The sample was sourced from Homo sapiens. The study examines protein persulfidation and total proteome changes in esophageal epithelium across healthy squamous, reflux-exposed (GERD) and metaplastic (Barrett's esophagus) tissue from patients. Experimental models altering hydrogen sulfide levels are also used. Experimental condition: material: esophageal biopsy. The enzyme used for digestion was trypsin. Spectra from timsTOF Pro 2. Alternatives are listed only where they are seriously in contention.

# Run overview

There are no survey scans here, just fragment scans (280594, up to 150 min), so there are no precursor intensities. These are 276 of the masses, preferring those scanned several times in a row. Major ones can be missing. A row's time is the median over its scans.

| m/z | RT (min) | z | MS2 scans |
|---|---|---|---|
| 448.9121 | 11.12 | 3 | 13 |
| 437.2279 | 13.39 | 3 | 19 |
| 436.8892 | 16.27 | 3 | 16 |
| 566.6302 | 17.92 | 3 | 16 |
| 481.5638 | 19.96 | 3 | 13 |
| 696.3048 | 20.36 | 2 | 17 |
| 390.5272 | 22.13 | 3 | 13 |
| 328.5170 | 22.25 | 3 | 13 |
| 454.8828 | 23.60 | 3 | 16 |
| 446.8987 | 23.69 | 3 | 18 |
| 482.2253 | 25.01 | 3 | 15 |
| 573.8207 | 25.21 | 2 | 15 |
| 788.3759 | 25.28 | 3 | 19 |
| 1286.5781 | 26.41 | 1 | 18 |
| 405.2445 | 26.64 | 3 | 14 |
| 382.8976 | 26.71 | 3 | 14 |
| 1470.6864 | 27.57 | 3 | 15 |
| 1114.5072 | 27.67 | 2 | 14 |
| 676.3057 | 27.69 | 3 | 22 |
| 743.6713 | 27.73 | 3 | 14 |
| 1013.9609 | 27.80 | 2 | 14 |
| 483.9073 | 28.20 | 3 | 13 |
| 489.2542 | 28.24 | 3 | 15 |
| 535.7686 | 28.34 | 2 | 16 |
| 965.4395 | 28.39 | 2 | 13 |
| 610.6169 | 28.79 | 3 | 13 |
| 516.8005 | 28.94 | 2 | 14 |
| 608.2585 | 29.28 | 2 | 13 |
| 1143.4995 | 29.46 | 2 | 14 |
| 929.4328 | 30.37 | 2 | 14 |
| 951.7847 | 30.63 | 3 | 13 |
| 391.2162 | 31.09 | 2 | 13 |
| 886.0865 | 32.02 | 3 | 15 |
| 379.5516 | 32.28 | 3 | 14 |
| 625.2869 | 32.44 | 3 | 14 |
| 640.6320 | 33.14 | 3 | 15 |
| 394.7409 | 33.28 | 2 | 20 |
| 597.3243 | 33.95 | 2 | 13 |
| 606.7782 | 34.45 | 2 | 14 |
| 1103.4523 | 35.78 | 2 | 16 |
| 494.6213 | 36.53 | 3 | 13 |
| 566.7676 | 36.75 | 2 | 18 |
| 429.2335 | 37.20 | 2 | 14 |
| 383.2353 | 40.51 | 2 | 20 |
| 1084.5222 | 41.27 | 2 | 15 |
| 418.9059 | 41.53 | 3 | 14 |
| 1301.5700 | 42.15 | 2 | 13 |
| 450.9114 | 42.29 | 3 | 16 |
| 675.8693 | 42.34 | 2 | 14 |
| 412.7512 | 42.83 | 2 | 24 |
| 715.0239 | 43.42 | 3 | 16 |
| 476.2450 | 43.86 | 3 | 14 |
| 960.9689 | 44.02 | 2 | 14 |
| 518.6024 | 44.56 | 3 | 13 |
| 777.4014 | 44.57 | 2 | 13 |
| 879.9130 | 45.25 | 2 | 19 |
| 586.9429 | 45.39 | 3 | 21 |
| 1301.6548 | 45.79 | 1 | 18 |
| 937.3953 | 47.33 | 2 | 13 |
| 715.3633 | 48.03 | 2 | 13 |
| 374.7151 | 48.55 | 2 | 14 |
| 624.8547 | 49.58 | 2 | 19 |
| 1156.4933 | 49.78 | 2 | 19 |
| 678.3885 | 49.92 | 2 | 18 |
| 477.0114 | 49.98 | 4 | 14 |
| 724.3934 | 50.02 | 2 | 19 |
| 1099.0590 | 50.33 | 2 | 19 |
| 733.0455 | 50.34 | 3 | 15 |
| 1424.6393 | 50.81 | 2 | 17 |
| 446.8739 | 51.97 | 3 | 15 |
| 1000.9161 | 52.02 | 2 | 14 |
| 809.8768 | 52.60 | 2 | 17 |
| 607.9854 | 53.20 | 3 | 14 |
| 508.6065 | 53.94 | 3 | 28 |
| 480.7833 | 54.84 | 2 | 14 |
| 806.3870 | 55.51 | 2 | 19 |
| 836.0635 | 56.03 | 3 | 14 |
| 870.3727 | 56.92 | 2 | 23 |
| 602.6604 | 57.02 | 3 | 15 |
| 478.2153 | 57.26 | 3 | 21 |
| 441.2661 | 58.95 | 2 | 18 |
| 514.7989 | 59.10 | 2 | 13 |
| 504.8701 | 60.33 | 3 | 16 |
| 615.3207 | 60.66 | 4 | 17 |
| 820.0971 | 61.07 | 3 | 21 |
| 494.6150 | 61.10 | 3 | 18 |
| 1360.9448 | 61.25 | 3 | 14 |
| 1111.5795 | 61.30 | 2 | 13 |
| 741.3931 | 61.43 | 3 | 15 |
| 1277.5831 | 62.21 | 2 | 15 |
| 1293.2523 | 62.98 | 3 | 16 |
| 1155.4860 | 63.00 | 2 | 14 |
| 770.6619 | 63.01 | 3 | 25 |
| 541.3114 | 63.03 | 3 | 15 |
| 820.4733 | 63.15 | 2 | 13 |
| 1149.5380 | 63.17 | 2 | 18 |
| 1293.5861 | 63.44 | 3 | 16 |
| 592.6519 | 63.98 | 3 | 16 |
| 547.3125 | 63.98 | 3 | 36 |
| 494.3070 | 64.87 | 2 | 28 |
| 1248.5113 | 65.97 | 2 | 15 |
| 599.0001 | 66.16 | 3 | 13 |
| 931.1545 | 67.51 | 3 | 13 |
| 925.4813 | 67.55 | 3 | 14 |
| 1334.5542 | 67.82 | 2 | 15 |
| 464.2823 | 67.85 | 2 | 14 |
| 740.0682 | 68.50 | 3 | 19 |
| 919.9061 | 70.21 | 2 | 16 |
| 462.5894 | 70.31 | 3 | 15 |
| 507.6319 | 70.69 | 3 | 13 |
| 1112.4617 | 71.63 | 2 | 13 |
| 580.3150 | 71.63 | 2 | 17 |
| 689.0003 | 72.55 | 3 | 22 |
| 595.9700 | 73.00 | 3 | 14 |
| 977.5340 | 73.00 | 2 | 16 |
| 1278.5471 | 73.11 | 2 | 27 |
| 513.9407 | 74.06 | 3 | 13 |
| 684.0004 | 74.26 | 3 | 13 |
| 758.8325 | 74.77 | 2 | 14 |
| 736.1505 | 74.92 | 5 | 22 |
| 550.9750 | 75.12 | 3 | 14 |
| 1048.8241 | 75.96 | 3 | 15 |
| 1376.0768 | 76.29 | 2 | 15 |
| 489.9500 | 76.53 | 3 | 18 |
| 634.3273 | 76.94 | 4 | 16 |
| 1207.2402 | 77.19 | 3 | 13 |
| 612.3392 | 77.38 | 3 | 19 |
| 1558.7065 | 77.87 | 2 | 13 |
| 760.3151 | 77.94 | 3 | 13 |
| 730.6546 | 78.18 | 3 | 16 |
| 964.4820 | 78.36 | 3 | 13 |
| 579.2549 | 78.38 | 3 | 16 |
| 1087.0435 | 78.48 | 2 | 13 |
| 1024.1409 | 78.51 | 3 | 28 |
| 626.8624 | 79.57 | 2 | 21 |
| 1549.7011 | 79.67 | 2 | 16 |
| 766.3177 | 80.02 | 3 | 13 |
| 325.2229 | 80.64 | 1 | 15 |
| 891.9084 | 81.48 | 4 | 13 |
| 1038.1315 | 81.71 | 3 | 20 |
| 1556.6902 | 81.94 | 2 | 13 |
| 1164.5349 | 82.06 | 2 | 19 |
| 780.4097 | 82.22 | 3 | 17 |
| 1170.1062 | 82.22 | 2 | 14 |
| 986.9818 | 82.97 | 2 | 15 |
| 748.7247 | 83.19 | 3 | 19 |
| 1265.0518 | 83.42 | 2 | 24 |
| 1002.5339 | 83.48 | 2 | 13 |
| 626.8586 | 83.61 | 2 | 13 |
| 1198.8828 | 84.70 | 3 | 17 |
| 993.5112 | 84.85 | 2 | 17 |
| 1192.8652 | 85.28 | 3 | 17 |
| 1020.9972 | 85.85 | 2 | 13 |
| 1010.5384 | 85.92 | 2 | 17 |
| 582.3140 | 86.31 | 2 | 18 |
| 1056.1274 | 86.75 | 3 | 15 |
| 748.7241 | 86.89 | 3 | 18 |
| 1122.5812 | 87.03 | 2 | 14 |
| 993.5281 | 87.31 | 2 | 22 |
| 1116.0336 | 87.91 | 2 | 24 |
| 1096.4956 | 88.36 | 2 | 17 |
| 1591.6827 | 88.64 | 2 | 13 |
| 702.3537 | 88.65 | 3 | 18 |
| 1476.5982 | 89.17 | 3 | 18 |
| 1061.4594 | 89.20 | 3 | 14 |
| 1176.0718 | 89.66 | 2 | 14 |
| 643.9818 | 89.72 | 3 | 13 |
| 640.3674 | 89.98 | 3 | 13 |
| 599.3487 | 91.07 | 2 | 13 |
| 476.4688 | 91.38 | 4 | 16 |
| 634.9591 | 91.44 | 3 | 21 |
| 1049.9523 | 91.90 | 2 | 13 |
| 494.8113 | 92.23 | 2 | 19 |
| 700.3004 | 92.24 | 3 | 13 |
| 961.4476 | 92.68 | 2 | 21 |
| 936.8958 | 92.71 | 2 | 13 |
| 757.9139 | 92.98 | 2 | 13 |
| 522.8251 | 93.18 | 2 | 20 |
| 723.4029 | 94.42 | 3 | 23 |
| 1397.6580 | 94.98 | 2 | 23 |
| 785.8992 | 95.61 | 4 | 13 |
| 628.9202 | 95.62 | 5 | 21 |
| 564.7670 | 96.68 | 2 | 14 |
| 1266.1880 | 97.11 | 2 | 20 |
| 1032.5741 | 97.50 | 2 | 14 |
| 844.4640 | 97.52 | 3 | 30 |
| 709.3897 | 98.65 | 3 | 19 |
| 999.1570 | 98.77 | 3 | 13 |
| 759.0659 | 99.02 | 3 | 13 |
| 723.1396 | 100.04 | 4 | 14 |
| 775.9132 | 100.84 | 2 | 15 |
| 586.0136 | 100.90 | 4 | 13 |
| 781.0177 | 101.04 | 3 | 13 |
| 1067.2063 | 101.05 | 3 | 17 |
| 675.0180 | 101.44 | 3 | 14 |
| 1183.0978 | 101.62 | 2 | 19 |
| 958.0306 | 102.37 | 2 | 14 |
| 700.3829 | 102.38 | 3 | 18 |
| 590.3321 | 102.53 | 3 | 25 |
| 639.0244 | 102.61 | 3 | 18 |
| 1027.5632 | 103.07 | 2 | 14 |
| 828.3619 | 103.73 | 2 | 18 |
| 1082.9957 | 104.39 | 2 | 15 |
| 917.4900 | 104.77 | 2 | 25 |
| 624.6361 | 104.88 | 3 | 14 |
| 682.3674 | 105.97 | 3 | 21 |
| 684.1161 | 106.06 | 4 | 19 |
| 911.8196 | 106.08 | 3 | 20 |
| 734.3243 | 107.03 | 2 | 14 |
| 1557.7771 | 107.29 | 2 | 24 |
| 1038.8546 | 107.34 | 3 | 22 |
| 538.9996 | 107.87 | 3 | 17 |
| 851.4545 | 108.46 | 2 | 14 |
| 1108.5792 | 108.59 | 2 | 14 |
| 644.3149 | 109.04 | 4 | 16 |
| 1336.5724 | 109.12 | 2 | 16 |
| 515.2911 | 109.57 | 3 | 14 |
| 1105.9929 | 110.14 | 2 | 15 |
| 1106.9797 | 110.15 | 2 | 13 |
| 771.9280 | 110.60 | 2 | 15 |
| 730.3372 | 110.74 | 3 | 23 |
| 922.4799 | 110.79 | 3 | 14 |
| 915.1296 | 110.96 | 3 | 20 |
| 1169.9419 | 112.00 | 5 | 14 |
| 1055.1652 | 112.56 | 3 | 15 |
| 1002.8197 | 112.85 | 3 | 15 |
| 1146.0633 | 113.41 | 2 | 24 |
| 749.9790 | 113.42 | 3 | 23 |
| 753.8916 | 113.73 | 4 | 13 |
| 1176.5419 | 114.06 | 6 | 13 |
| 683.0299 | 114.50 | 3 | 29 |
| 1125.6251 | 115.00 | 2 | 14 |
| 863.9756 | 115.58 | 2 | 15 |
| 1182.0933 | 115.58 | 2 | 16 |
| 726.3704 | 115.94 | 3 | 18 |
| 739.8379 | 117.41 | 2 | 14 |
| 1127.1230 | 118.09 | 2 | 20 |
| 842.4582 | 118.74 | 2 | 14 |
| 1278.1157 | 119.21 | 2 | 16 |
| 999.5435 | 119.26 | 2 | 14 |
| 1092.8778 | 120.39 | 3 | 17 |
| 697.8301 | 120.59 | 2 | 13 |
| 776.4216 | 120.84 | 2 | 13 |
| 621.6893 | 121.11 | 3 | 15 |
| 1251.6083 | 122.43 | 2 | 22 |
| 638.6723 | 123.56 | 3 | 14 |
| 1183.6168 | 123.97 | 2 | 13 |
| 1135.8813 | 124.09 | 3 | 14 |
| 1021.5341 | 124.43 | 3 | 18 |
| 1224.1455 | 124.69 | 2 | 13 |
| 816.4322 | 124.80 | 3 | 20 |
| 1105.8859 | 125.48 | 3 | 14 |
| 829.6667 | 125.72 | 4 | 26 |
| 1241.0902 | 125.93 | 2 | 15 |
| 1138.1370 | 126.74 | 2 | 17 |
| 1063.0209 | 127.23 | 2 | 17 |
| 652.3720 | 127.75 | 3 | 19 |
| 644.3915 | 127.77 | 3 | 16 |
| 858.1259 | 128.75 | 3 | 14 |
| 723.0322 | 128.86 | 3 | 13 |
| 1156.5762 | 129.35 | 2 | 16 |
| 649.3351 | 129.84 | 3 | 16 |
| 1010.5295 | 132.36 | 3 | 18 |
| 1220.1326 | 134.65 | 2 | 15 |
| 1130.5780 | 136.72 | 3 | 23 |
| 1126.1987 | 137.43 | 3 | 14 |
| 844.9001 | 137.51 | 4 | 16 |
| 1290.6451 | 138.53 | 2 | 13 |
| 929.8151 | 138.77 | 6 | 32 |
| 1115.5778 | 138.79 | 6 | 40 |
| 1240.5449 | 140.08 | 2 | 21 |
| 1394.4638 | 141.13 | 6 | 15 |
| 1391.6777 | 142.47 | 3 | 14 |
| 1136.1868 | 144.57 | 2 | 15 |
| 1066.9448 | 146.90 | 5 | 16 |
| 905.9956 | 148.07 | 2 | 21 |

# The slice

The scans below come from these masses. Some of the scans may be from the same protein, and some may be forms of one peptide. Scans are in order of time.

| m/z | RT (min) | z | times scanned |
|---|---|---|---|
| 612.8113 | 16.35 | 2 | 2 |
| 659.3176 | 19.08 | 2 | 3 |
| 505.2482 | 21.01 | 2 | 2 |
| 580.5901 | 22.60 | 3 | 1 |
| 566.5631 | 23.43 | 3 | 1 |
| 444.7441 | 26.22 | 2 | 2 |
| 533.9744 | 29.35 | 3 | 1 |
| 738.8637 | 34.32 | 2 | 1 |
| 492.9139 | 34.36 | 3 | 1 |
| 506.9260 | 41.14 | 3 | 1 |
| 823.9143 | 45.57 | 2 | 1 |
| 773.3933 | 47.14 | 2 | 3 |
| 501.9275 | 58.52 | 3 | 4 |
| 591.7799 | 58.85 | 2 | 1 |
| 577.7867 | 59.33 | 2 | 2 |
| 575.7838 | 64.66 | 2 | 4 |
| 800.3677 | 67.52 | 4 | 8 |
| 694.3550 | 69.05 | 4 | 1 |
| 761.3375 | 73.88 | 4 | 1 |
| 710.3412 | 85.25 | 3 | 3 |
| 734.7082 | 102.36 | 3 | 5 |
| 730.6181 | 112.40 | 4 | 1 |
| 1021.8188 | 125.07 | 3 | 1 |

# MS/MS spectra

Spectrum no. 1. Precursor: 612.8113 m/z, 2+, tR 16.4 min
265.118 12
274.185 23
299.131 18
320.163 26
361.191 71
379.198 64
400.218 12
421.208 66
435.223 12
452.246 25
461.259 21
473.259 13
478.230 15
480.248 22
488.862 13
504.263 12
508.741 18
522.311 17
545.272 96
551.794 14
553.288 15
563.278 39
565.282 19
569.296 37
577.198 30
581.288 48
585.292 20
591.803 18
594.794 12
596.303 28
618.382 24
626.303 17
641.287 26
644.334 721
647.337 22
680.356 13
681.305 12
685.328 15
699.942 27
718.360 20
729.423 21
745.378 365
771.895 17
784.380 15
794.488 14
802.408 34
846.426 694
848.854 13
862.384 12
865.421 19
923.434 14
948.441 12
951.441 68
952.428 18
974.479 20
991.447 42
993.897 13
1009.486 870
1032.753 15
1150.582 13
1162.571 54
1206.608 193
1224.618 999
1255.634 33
Assignments: 265.118 (int. YT), 274.185 (y2), 361.191 (b3-H2O), 379.198 (b3), 452.246 (a4), 480.248 (b4), 563.278 (b5-H2O), 569.296 (y10++), 581.288 (b5), 644.334 (y6), 745.378 (y7), 846.426 (y8), 951.441 (b9), 1009.486 (y9), 1224.618 (parent)
Leading candidate: SKYTTPSGEVR
Confidence: 0.99

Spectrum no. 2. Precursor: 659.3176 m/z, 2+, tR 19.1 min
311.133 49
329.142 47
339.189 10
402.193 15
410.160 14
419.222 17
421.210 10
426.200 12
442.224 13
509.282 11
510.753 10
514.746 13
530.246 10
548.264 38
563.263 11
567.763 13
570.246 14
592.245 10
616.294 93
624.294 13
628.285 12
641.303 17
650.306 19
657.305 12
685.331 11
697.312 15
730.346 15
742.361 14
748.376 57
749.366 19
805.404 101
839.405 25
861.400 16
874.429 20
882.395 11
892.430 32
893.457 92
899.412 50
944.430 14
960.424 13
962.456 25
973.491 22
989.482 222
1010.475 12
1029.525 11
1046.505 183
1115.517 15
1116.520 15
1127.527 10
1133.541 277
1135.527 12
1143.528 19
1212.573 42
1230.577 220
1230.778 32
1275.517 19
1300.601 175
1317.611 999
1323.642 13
Assignments: 311.133 (b4-H2O), 329.142 (b4), 402.193 (y4-NH3), 419.222 (y4), 426.200 (b5), 442.224 (int. PSGSL), 514.746 (y11-H2O++), 530.246 (y5-H2O), 548.264 (y5), 570.246 (b7), 650.306 (parent-H2O++), 748.376 (y7), 805.404 (y8), 874.429 (y9-H2O), 892.430 (y9), 899.412 (b10), 989.482 (y10), 1046.505 (y11), 1115.517 (y12-H2O), 1116.520 (y12-NH3), 1133.541 (y12), 1212.573 (y13-H2O), 1230.577 (y13), 1317.611 (parent)
Leading candidate: SPSGPSGSLENGTK
Confidence: 0.99

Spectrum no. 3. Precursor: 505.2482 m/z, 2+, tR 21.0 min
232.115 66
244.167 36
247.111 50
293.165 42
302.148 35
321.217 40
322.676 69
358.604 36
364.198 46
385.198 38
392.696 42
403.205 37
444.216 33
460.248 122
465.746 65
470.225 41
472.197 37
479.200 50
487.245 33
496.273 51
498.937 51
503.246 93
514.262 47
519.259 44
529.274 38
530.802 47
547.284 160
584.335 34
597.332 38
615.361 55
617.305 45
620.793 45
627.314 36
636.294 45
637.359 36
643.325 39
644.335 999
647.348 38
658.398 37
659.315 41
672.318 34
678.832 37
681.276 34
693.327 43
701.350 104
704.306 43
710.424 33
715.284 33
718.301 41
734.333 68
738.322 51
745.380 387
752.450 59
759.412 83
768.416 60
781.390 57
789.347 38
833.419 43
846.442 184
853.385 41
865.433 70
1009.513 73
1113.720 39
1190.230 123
Relative to scan 1, the neutral mass is about 215.13 Da lighter. Shared peaks include that scan's y6, y7 and y8.
Assignments: 247.111 (b2-H2O), 322.676 (y6++), 460.248 (y4), 470.225 (int. PSGEV), 529.274 (y5-H2O), 547.284 (y5), 627.314 (y6-NH3), 644.335 (y6), 718.301 (b7-H2O), 745.380 (y7), 846.442 (y8)
Leading candidate: YTTPSGEVR
Confidence: 0.99

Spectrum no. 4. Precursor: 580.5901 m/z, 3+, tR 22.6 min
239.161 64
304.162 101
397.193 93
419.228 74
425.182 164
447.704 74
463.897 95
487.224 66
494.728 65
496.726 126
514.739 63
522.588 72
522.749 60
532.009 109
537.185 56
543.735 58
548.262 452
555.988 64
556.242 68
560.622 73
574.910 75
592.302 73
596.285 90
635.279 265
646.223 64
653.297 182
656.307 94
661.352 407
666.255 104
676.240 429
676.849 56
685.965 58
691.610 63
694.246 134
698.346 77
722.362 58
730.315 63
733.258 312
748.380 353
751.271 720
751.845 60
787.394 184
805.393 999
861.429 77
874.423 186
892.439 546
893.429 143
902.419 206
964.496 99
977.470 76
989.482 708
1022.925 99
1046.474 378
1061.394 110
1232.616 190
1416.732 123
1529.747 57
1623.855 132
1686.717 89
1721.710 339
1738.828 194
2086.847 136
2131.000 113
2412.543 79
Against scan 2, this peptide measures about 422.13 Da heavier. The peaks in common include scan 2's y4, y5, y7, y8, y9 and y10. Moved by the same mass: scan 2's b4 to 751.271 (b7 here).
Assignments: 419.228 (y4), 447.704 (b10-H3PO4++), 548.262 (y5), 574.910 (parent-NH3+++), 596.285 (b6-H3PO4), 653.297 (b7-H3PO4), 661.352 (y6), 666.255 (a6), 676.240 (b6-H2O), 694.246 (b6), 733.258 (b7-H2O), 748.380 (y7), 751.271 (b7), 787.394 (y8-H2O), 805.393 (y8), 874.423 (y9-H2O), 892.439 (y9), 989.482 (y10), 1061.394 (b11-H2O)
Leading candidate: DARS[+79.9663]PSGPSGSLENGTK
Confidence: 0.95

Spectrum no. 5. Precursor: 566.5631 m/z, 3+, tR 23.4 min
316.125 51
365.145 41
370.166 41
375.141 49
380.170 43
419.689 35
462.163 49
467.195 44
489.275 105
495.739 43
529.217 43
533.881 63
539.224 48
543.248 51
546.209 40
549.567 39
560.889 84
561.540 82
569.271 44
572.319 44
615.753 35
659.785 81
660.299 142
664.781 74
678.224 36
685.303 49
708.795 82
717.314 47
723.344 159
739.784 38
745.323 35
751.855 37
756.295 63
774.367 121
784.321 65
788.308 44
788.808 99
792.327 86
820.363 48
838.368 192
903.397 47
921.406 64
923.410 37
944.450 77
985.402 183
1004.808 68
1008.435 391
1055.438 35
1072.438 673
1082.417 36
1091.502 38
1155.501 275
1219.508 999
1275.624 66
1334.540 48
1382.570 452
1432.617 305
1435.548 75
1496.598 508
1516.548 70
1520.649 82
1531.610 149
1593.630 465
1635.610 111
Assignments: 316.125 (b3), 365.145 (int. SNY), 419.689 (y7++), 462.163 (b4-NH3), 489.275 (y4), 560.889 (parent-NH3+++), 723.344 (y6), 774.367 (y7-CH4SO), 792.327 (y13++), 820.363 (y7-H2O), 838.368 (y7), 921.406 (y8-CH4SO), 985.402 (y8), 1008.435 (y9-CH4SO), 1072.438 (y9), 1155.501 (y10-CH4SO), 1219.508 (y10), 1382.570 (y11), 1432.617 (y12-CH4SO), 1496.598 (y12)
Leading candidate: NSNYFSM[+15.9949]DSM[+15.9949]EGKR
Confidence: 0.99

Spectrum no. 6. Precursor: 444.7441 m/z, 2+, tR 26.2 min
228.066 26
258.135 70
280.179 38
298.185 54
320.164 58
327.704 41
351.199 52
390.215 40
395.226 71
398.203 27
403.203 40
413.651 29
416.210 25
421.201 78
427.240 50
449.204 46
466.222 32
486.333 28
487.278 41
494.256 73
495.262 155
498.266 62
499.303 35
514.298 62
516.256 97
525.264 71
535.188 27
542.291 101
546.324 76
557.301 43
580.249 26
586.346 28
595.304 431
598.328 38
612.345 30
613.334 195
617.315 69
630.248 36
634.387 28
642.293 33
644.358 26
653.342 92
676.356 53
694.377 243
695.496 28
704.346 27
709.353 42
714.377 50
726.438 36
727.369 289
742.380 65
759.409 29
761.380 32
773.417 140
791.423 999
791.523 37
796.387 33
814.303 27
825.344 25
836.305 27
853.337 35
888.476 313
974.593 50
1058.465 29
Assignments: 395.226 (b4), 494.256 (y4), 514.298 (a5), 542.291 (b5), 595.304 (y5), 613.334 (b6), 676.356 (y6-H2O), 694.377 (y6), 714.377 (a7), 742.380 (b7), 773.417 (y7-H2O), 791.423 (y7), 888.476 (parent)
Leading candidate: PPVTFAEK
Confidence: 0.99

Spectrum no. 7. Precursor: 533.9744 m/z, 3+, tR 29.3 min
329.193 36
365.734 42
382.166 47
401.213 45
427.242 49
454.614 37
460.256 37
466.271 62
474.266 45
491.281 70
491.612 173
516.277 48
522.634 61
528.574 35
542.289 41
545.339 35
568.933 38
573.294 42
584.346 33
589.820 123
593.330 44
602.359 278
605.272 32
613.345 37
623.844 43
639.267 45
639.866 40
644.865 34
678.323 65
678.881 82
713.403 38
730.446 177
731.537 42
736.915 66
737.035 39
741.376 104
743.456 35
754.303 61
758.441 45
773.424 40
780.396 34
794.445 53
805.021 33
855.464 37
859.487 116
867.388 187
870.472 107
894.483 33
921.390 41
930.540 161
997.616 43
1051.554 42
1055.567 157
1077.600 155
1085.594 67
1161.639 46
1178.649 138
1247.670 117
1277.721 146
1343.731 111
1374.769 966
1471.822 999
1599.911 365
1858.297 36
Assignments: 365.734 (y6++), 491.281 (b9-NH3++), 516.277 (int. PVTFA), 545.339 (y4), 584.346 (y5-H2O), 589.820 (y10++), 602.359 (y5), 678.881 (y12-H2O++), 730.446 (y6), 859.487 (y7), 870.472 (b8), 930.540 (y8), 1077.600 (y9), 1161.639 (y10-NH3), 1178.649 (y10), 1277.721 (y11), 1374.769 (y12), 1471.822 (y13), 1599.911 (parent)
Leading candidate: KPPVTFAEKGELRK
Confidence: 0.99

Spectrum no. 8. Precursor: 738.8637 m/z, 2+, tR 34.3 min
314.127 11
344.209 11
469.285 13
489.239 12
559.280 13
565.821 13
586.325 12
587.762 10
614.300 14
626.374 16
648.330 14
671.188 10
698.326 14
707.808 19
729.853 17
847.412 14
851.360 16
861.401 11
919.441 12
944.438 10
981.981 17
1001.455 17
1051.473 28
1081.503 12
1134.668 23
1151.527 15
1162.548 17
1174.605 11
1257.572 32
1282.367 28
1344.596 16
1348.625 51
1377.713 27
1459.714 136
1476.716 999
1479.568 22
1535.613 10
Assignments: 559.280 (y5), 729.853 (parent-H2O++), 851.360 (y7), 1051.473 (y9), 1348.625 (y12)
Leading candidate: KPTVSIM[+31.9898]EPGETR
Confidence: 0.40
Not ruled out: none of these 0.60

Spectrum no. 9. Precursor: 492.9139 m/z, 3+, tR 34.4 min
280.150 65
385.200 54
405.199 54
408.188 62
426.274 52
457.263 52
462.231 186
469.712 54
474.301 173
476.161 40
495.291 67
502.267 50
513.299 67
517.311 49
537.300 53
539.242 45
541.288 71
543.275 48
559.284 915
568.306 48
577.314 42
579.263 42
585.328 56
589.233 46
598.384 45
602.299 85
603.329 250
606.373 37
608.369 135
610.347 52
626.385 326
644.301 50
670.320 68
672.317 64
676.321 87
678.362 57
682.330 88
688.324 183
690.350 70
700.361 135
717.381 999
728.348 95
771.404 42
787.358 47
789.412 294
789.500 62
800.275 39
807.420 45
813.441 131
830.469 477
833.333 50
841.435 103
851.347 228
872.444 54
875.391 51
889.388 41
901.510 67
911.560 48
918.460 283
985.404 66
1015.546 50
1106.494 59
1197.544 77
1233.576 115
Assignments: 280.150 (y5++), 426.274 (b4), 462.231 (y4), 495.291 (b5-H2O), 513.299 (b5), 559.284 (y5), 608.369 (b6-H2O), 626.385 (b6), 670.320 (y6-H2O), 688.324 (y6), 771.404 (b7-H2O), 789.412 (b7), 833.333 (y7-H2O), 851.347 (y7), 918.460 (b8), 1233.576 (y11-H2O)
Leading candidate: KPTVSIM[+31.9898]EPGETR
Confidence: 0.90

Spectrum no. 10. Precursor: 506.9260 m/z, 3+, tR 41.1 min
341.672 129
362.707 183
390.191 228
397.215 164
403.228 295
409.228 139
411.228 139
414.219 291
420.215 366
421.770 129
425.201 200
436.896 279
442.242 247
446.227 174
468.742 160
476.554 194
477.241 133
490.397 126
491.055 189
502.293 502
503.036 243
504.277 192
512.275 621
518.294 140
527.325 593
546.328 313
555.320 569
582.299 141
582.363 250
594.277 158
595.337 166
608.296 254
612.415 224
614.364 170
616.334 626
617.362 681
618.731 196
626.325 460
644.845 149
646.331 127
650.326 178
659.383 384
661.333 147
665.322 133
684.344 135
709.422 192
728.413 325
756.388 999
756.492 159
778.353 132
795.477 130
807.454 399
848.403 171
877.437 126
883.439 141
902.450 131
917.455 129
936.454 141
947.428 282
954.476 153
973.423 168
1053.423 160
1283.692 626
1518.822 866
Assignments: 403.228 (y3), 442.242 (b4), 502.293 (y4), 527.325 (a5), 555.320 (b5), 616.334 (y5), 756.388 (b7), 947.428 (y8-NH3)
Leading candidate: DRVALSNM[+15.9949]NVIDR
Confidence: 0.99

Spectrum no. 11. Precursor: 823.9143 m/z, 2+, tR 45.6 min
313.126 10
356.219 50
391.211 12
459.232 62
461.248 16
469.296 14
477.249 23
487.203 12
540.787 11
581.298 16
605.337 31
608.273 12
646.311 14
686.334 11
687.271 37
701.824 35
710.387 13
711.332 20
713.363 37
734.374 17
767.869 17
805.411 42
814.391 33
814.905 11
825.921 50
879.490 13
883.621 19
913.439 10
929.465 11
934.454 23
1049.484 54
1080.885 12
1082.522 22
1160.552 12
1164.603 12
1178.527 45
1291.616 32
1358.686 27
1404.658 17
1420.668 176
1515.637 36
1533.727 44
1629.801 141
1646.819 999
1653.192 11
Assignments: 356.219 (b3), 459.232 (y3-H2O), 469.296 (b4), 477.249 (y3), 487.203 (int. EIED), 605.337 (y4), 646.311 (y10++), 701.824 (y11-H2O++), 713.363 (b6), 734.374 (y5), 805.411 (y6), 814.905 (parent-H2O++), 913.439 (b8), 934.454 (y7), 1049.484 (y8), 1178.527 (y9), 1291.616 (y10), 1420.668 (y11), 1533.727 (y12), 1646.819 (parent)
Leading candidate: IIEIEDEAEKW[+15.9949]QK
Confidence: 0.60
Not ruled out: none of these 0.40

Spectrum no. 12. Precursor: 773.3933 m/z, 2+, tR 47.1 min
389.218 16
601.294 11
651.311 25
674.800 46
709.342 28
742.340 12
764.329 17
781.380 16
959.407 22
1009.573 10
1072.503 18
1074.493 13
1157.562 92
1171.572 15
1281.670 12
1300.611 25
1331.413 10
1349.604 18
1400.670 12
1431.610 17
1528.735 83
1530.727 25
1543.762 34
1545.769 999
Assignments: 389.218 (b3), 601.294 (b5), 709.342 (y12++), 959.407 (b8), 1072.503 (b9), 1157.562 (y10), 1171.572 (b10), 1300.611 (b11), 1400.670 (y12-NH3), 1545.769 (parent)
Leading candidate: KPYPDDENLVEVK
Confidence: 0.99

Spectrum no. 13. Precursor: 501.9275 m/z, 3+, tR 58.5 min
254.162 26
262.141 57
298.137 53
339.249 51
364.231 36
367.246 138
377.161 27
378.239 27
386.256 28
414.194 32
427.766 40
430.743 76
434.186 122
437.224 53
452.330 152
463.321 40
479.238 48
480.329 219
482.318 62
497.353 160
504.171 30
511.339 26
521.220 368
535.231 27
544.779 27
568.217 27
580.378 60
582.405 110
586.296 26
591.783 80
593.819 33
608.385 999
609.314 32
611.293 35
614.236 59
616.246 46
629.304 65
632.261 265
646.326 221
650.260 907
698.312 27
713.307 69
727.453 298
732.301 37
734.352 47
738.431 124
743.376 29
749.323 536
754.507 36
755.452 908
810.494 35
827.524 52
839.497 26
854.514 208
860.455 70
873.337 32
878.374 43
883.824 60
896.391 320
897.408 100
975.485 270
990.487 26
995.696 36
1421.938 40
Assignments: 254.162 (b2), 262.141 (y2), 339.249 (a3), 367.246 (b3), 377.161 (y3), 378.239 (b6++), 427.766 (b7++), 434.186 (y4), 452.330 (a4), 480.329 (b4), 521.220 (y5), 608.385 (b5), 632.261 (y6-H2O), 650.260 (y6), 727.453 (a6), 732.301 (y7-NH3), 738.431 (b6-NH3), 749.323 (y7), 755.452 (b6), 854.514 (b7), 878.374 (y8-H2O), 896.391 (y8)
Leading candidate: RPIIQFVESGDDK
Confidence: 0.99

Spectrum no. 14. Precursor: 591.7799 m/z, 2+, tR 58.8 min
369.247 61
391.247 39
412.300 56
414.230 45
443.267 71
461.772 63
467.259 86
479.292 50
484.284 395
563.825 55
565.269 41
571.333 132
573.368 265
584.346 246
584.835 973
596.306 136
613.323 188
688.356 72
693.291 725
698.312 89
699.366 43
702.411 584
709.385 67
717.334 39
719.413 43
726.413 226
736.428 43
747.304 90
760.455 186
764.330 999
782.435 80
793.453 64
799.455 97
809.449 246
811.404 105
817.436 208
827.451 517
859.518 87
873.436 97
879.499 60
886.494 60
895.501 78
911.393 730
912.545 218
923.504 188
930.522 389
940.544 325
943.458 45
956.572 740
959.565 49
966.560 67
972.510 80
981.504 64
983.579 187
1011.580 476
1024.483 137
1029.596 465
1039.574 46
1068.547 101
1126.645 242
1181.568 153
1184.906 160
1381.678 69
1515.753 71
Assignments: 693.291 (y5), 747.304 (y6-NH3), 764.330 (y6), 911.393 (y7), 1024.483 (y8)
Leading candidate: SALFAGNEW[+31.9898]R
Confidence: 0.35
Not ruled out: none of these 0.65

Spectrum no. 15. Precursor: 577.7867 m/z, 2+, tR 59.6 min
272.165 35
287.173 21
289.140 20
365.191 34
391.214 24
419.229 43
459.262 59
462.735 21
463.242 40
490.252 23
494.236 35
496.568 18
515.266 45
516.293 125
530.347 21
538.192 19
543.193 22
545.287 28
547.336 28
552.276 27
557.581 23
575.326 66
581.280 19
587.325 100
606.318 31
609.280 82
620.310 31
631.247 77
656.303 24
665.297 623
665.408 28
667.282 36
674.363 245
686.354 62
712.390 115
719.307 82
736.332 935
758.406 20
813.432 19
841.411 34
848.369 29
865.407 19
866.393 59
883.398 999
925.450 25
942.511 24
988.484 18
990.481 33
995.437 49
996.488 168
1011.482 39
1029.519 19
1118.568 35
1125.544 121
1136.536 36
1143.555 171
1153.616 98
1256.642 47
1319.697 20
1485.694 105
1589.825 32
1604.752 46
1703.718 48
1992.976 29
Assignments: 272.165 (b3), 365.191 (y2), 419.229 (b4), 494.236 (y3), 665.297 (y5), 719.307 (y6-NH3), 736.332 (y6), 865.407 (y7-H2O), 866.393 (y7-NH3), 883.398 (y7), 996.488 (y8)
Leading candidate: SALFAGNEW[+3.9949]R
Confidence: 0.90

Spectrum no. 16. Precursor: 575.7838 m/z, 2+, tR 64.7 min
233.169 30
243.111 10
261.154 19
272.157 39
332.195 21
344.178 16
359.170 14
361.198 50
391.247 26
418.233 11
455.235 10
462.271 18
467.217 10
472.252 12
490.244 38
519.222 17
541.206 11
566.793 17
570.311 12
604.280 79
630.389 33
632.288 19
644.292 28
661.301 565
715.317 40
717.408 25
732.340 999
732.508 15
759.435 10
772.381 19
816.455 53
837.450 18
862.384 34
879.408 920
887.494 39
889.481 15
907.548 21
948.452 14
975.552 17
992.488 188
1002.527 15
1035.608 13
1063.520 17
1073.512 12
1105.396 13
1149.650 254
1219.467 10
Compared with scan 15, the neutral mass is about 4.01 Da lighter. Shared peaks include that scan's b3. Moved by the same mass: scan 15's y5 to 661.301, y6 to 732.340, y7 to 879.408, y8 to 992.488.
Assignments: 272.157 (b3), 332.195 (int. ALF), 361.198 (y2), 472.252 (b5-H2O), 490.244 (y3), 604.280 (y4), 644.292 (b7-NH3), 661.301 (y5), 715.317 (y6-NH3), 732.340 (y6), 862.384 (y7-NH3), 879.408 (y7), 992.488 (y8), 1063.520 (y9)
Leading candidate: SALFAGNEWR
Confidence: 0.99
Another precursor seems to contribute: FDAGELITQR, 2+, precursor 575.30. Ions: 630.389 (y5), 759.435 (y6), 816.455 (y7), 887.494 (y8)

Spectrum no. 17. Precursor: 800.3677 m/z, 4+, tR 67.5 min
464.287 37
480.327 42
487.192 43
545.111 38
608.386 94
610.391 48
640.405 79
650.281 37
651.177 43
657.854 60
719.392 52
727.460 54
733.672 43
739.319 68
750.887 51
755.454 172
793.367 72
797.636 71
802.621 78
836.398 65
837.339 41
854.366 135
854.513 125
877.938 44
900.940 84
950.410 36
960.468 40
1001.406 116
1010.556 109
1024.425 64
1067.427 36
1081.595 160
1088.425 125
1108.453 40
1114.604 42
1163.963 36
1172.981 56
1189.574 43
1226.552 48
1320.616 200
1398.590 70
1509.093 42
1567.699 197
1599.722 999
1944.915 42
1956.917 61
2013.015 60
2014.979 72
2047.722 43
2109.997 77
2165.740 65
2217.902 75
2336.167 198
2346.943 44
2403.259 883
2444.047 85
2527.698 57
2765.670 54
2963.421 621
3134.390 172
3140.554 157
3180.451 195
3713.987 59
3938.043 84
Assignments: 480.327 (b4), 608.386 (b5), 727.460 (a6), 755.454 (b6), 837.339 (y7-NH3), 854.366 (y7), 854.513 (b7), 900.940 (b16++), 1001.406 (y8), 1088.425 (y9), 1108.453 (y19++), 1163.963 (y20-H2O++), 1172.981 (y20++), 1398.590 (y11), 1599.722 (parent++)
Leading candidate: RPIIQFVESGDDKNSNYFSM[+15.9949]DSM[+31.9898]EGKR
Confidence: 0.40
Not ruled out: none of these 0.60

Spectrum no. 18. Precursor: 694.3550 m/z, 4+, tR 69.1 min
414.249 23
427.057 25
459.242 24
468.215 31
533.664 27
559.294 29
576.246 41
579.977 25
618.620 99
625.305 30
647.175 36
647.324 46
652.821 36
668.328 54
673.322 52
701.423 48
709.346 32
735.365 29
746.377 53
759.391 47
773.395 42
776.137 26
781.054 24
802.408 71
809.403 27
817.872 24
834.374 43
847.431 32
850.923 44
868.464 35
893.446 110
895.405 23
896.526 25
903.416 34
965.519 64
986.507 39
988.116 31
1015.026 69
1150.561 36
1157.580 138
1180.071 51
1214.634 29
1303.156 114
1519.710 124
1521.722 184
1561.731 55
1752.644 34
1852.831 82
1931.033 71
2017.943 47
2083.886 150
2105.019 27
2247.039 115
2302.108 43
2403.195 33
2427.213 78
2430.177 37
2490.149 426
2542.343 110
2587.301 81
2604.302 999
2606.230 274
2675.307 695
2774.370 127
Assignments: 701.423 (y6), 709.346 (y12++), 773.395 (y13++), 1015.026 (y17++), 1157.580 (y10), 2427.213 (y21-CH4SO), 2587.301 (y22-NH3), 2604.302 (y22), 2675.307 (y23)
Leading candidate: VALSNM[+15.9949]NVIDRKPYPDDENLVEVK
Confidence: 0.90

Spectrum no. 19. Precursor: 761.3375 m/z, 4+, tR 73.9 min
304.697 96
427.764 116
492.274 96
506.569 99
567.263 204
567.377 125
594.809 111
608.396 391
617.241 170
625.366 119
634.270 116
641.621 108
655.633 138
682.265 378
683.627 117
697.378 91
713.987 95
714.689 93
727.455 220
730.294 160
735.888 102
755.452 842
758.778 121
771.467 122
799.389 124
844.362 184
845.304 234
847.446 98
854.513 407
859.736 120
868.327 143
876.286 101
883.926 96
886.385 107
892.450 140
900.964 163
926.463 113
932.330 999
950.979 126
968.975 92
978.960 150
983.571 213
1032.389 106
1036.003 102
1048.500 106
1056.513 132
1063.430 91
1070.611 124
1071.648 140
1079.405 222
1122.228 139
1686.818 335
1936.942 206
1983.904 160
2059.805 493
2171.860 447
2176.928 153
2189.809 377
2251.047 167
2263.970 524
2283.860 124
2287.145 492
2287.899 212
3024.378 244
Assignments: 304.697 (b5++), 427.764 (b7++), 608.396 (b5), 682.265 (y6), 730.294 (y19+++), 755.452 (b6), 845.304 (y7), 854.513 (b7), 892.450 (b16-NH3++), 900.964 (b16++), 932.330 (y8), 983.571 (b8), 1070.611 (b9), 1079.405 (y9), 1686.818 (b15), 2059.805 (y18), 2287.899 (y20)
Leading candidate: RPIIQFVESGDDKNSNYFSM[+31.9898]DSM[+15.9949]EGK
Confidence: 0.40
Not ruled out: none of these 0.60

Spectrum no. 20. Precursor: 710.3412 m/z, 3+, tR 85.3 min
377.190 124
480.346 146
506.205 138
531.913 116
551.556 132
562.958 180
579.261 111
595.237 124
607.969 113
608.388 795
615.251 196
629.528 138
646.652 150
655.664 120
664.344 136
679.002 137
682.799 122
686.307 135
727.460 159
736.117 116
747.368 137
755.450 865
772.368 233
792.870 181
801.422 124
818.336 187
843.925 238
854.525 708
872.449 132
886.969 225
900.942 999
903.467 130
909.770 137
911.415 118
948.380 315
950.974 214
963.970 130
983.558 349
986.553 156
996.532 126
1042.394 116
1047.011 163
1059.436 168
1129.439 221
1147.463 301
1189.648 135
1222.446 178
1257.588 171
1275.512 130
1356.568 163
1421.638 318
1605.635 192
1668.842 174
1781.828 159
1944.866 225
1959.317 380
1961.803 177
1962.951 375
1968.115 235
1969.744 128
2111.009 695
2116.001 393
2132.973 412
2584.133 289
Relative to scan 13, this peptide measures about 625.24 Da heavier. The peaks in common include scan 13's b5, b6 and b7. Shifted by that mass: that scan's y4 to 1059.436 (y9 here), y6 to 1275.512 (y11 here).
Assignments: 608.388 (b5), 727.460 (a6), 755.450 (b6), 772.368 (y6), 843.925 (b15++), 854.525 (b7), 900.942 (b16++), 983.558 (b8), 1059.436 (y9), 1129.439 (y10-NH3), 1275.512 (y11), 1356.568 (y12-H2O), 1668.842 (b15-H2O)
Leading candidate: RPIIQFVESGDDKNSNYF
Confidence: 0.90

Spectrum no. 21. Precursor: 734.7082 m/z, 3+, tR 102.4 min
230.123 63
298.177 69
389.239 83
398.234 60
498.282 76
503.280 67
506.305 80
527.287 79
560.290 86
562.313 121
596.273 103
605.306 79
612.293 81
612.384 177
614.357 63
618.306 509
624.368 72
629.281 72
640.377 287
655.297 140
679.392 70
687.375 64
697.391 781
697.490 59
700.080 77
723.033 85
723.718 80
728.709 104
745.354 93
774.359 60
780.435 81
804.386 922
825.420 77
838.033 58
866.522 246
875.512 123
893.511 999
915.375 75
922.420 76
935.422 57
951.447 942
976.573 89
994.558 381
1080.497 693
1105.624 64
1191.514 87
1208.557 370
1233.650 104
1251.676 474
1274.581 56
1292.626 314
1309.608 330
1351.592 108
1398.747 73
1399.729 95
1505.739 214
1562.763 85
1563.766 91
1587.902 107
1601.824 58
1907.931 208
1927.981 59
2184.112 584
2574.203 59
Assignments: 298.177 (int. PVT), 389.239 (y3), 503.280 (y4), 527.287 (b4), 596.273 (y9-NH3++), 612.384 (a5), 618.306 (y5), 640.377 (b5), 655.297 (y10++), 679.392 (b6-H2O), 697.391 (b6), 728.709 (parent-H2O+++), 804.386 (y6), 875.512 (b8-H2O), 893.511 (b8), 951.447 (y7), 976.573 (b9-H2O), 994.558 (b9), 1080.497 (y8), 1191.514 (y9-NH3), 1208.557 (y9), 1233.650 (b11-H2O), 1251.676 (b11), 1309.608 (y10), 1398.747 (b12), 1505.739 (y12), 1562.763 (y13), 1563.766 (y13 M+1)
Leading candidate: LREQLGPVTQEFWDNLEK
Confidence: 0.99

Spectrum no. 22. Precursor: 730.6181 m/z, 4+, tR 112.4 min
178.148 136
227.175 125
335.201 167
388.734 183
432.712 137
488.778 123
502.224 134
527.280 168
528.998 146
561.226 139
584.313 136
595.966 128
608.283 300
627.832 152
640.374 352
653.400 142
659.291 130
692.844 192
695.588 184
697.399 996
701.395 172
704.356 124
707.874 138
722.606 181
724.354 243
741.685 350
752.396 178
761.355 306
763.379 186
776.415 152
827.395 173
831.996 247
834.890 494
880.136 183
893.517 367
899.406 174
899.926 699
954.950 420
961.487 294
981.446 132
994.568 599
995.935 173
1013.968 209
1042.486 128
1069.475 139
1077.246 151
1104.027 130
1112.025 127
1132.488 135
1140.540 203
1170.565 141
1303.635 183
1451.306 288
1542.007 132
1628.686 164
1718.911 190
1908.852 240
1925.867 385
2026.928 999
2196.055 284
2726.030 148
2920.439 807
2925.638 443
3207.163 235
Assignments: 488.778 (b9-H2O++), 527.280 (b4), 561.226 (int. W[+31.9898]DNL), 640.374 (b5), 697.399 (b6), 704.356 (y6), 741.685 (y18+++), 761.355 (y12++), 834.890 (y13++), 893.517 (b8), 899.406 (y14++), 961.487 (y8), 994.568 (b9), 1013.968 (y16++), 1112.025 (y18++), 1140.540 (y19++), 1303.635 (y11), 1908.852 (y15-NH3), 1925.867 (y15), 2026.928 (y16)
Leading candidate: LREQLGPVTQEFW[+31.9898]DNLEKETEGLR
Confidence: 0.40
Not ruled out: none of these 0.60

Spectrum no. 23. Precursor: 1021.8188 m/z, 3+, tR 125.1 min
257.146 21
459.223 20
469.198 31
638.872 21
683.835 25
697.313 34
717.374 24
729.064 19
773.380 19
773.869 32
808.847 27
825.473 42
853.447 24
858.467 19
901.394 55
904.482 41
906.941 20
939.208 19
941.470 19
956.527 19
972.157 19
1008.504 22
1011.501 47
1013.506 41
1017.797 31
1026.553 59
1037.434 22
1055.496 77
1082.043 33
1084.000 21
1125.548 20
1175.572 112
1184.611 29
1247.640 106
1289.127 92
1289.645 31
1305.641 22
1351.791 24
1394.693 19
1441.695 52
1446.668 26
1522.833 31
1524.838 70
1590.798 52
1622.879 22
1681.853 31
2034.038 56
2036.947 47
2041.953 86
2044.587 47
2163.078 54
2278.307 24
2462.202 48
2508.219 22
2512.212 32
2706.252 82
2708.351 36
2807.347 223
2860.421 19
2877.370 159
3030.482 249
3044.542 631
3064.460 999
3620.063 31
Assignments: 469.198 (b5-H2O), 697.313 (b7-H2O), 901.394 (b8), 1008.504 (y19-H2O++), 1082.043 (y20++), 1125.548 (b22-H2O++), 1247.640 (y11), 1289.127 (y23++), 2034.038 (y19), 2163.078 (y20), 2462.202 (y22), 2512.212 (b24-NH3), 2807.347 (y25), 2860.421 (y26-H2O)
Leading candidate: NAATEDLWESLENASGKPIAAVM[+15.9949]NTWTK
Confidence: 0.60
Not ruled out: none of these 0.40

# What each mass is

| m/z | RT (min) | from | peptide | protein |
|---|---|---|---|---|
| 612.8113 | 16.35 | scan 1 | SKYTTPSGEVR | NPEPPS (or a close relative) |
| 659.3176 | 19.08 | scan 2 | SPSGPSGSLENGTK | TRIM29 |
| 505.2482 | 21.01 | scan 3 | YTTPSGEVR | NPEPPS (or a close relative) |
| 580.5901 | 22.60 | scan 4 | DARS[+79.9663]PSGPSGSLENGTK | TRIM29 |
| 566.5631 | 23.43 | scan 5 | NSNYFSM[+15.9949]DSM[+15.9949]EGKR | TRIM29 |
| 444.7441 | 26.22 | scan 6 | PPVTFAEK | TRIM29 |
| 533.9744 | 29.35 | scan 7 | KPPVTFAEKGELRK | TRIM29 |
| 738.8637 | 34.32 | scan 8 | KPTVSIM[+31.9898]EPGETR (only a guess) | TRIM29, if the peptide is right |
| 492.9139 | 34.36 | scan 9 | KPTVSIM[+31.9898]EPGETR | TRIM29 |
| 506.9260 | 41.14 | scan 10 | DRVALSNM[+15.9949]NVIDR | NPEPPS (or a close relative) |
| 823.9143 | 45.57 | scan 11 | IIEIEDEAEKW[+15.9949]QK (uncertain) | TRIM29, if the peptide is right |
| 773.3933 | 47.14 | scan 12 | KPYPDDENLVEVK | NPEPPS (or a close relative) |
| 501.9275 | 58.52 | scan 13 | RPIIQFVESGDDK | TRIM29 |
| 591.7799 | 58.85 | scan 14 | SALFAGNEW[+31.9898]R (only a guess) | TRIM29, if the peptide is right |
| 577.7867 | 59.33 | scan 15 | SALFAGNEW[+3.9949]R | TRIM29 |
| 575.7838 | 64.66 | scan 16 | SALFAGNEWR | TRIM29 |
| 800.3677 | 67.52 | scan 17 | RPIIQFVESGDDKNSNYFSM[+15.9949]DSM[+31.9898]EGKR (only a guess) | TRIM29, if the peptide is right |
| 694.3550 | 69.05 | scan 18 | VALSNM[+15.9949]NVIDRKPYPDDENLVEVK | NPEPPS (or a close relative) |
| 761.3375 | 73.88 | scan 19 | RPIIQFVESGDDKNSNYFSM[+31.9898]DSM[+15.9949]EGK (only a guess) | TRIM29, if the peptide is right |
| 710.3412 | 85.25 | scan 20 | RPIIQFVESGDDKNSNYF | TRIM29 |
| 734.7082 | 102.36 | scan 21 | LREQLGPVTQEFWDNLEK | APOA1 |
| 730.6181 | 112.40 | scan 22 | LREQLGPVTQEFW[+31.9898]DNLEKETEGLR (only a guess) | APOA1, if the peptide is right |
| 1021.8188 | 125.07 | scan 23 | NAATEDLWESLENASGKPIAAVM[+15.9949]NTWTK (uncertain) | NPEPPS, if the peptide is right |

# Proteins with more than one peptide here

- Scans 1, 3, 10, 12 and 18: 5 peptides of Puromycin-sensitive aminopeptidase (NPEPPS, P55786). These scans cover residues 162-172 and 209-234 of its 919 residues. Each could also come from a close relative. Scan 23 may belong here too.
- Scans 2, 4, 5, 6, 7, 9, 13, 15, 16 and 20: 9 peptides of Tripartite motif-containing protein 29 (TRIM29, Q14134). These scans cover residues 18-34, 67-103, 116-129 and 137-149 of its 588 residues. Scans 8, 11, 14, 17 and 19 may belong here too.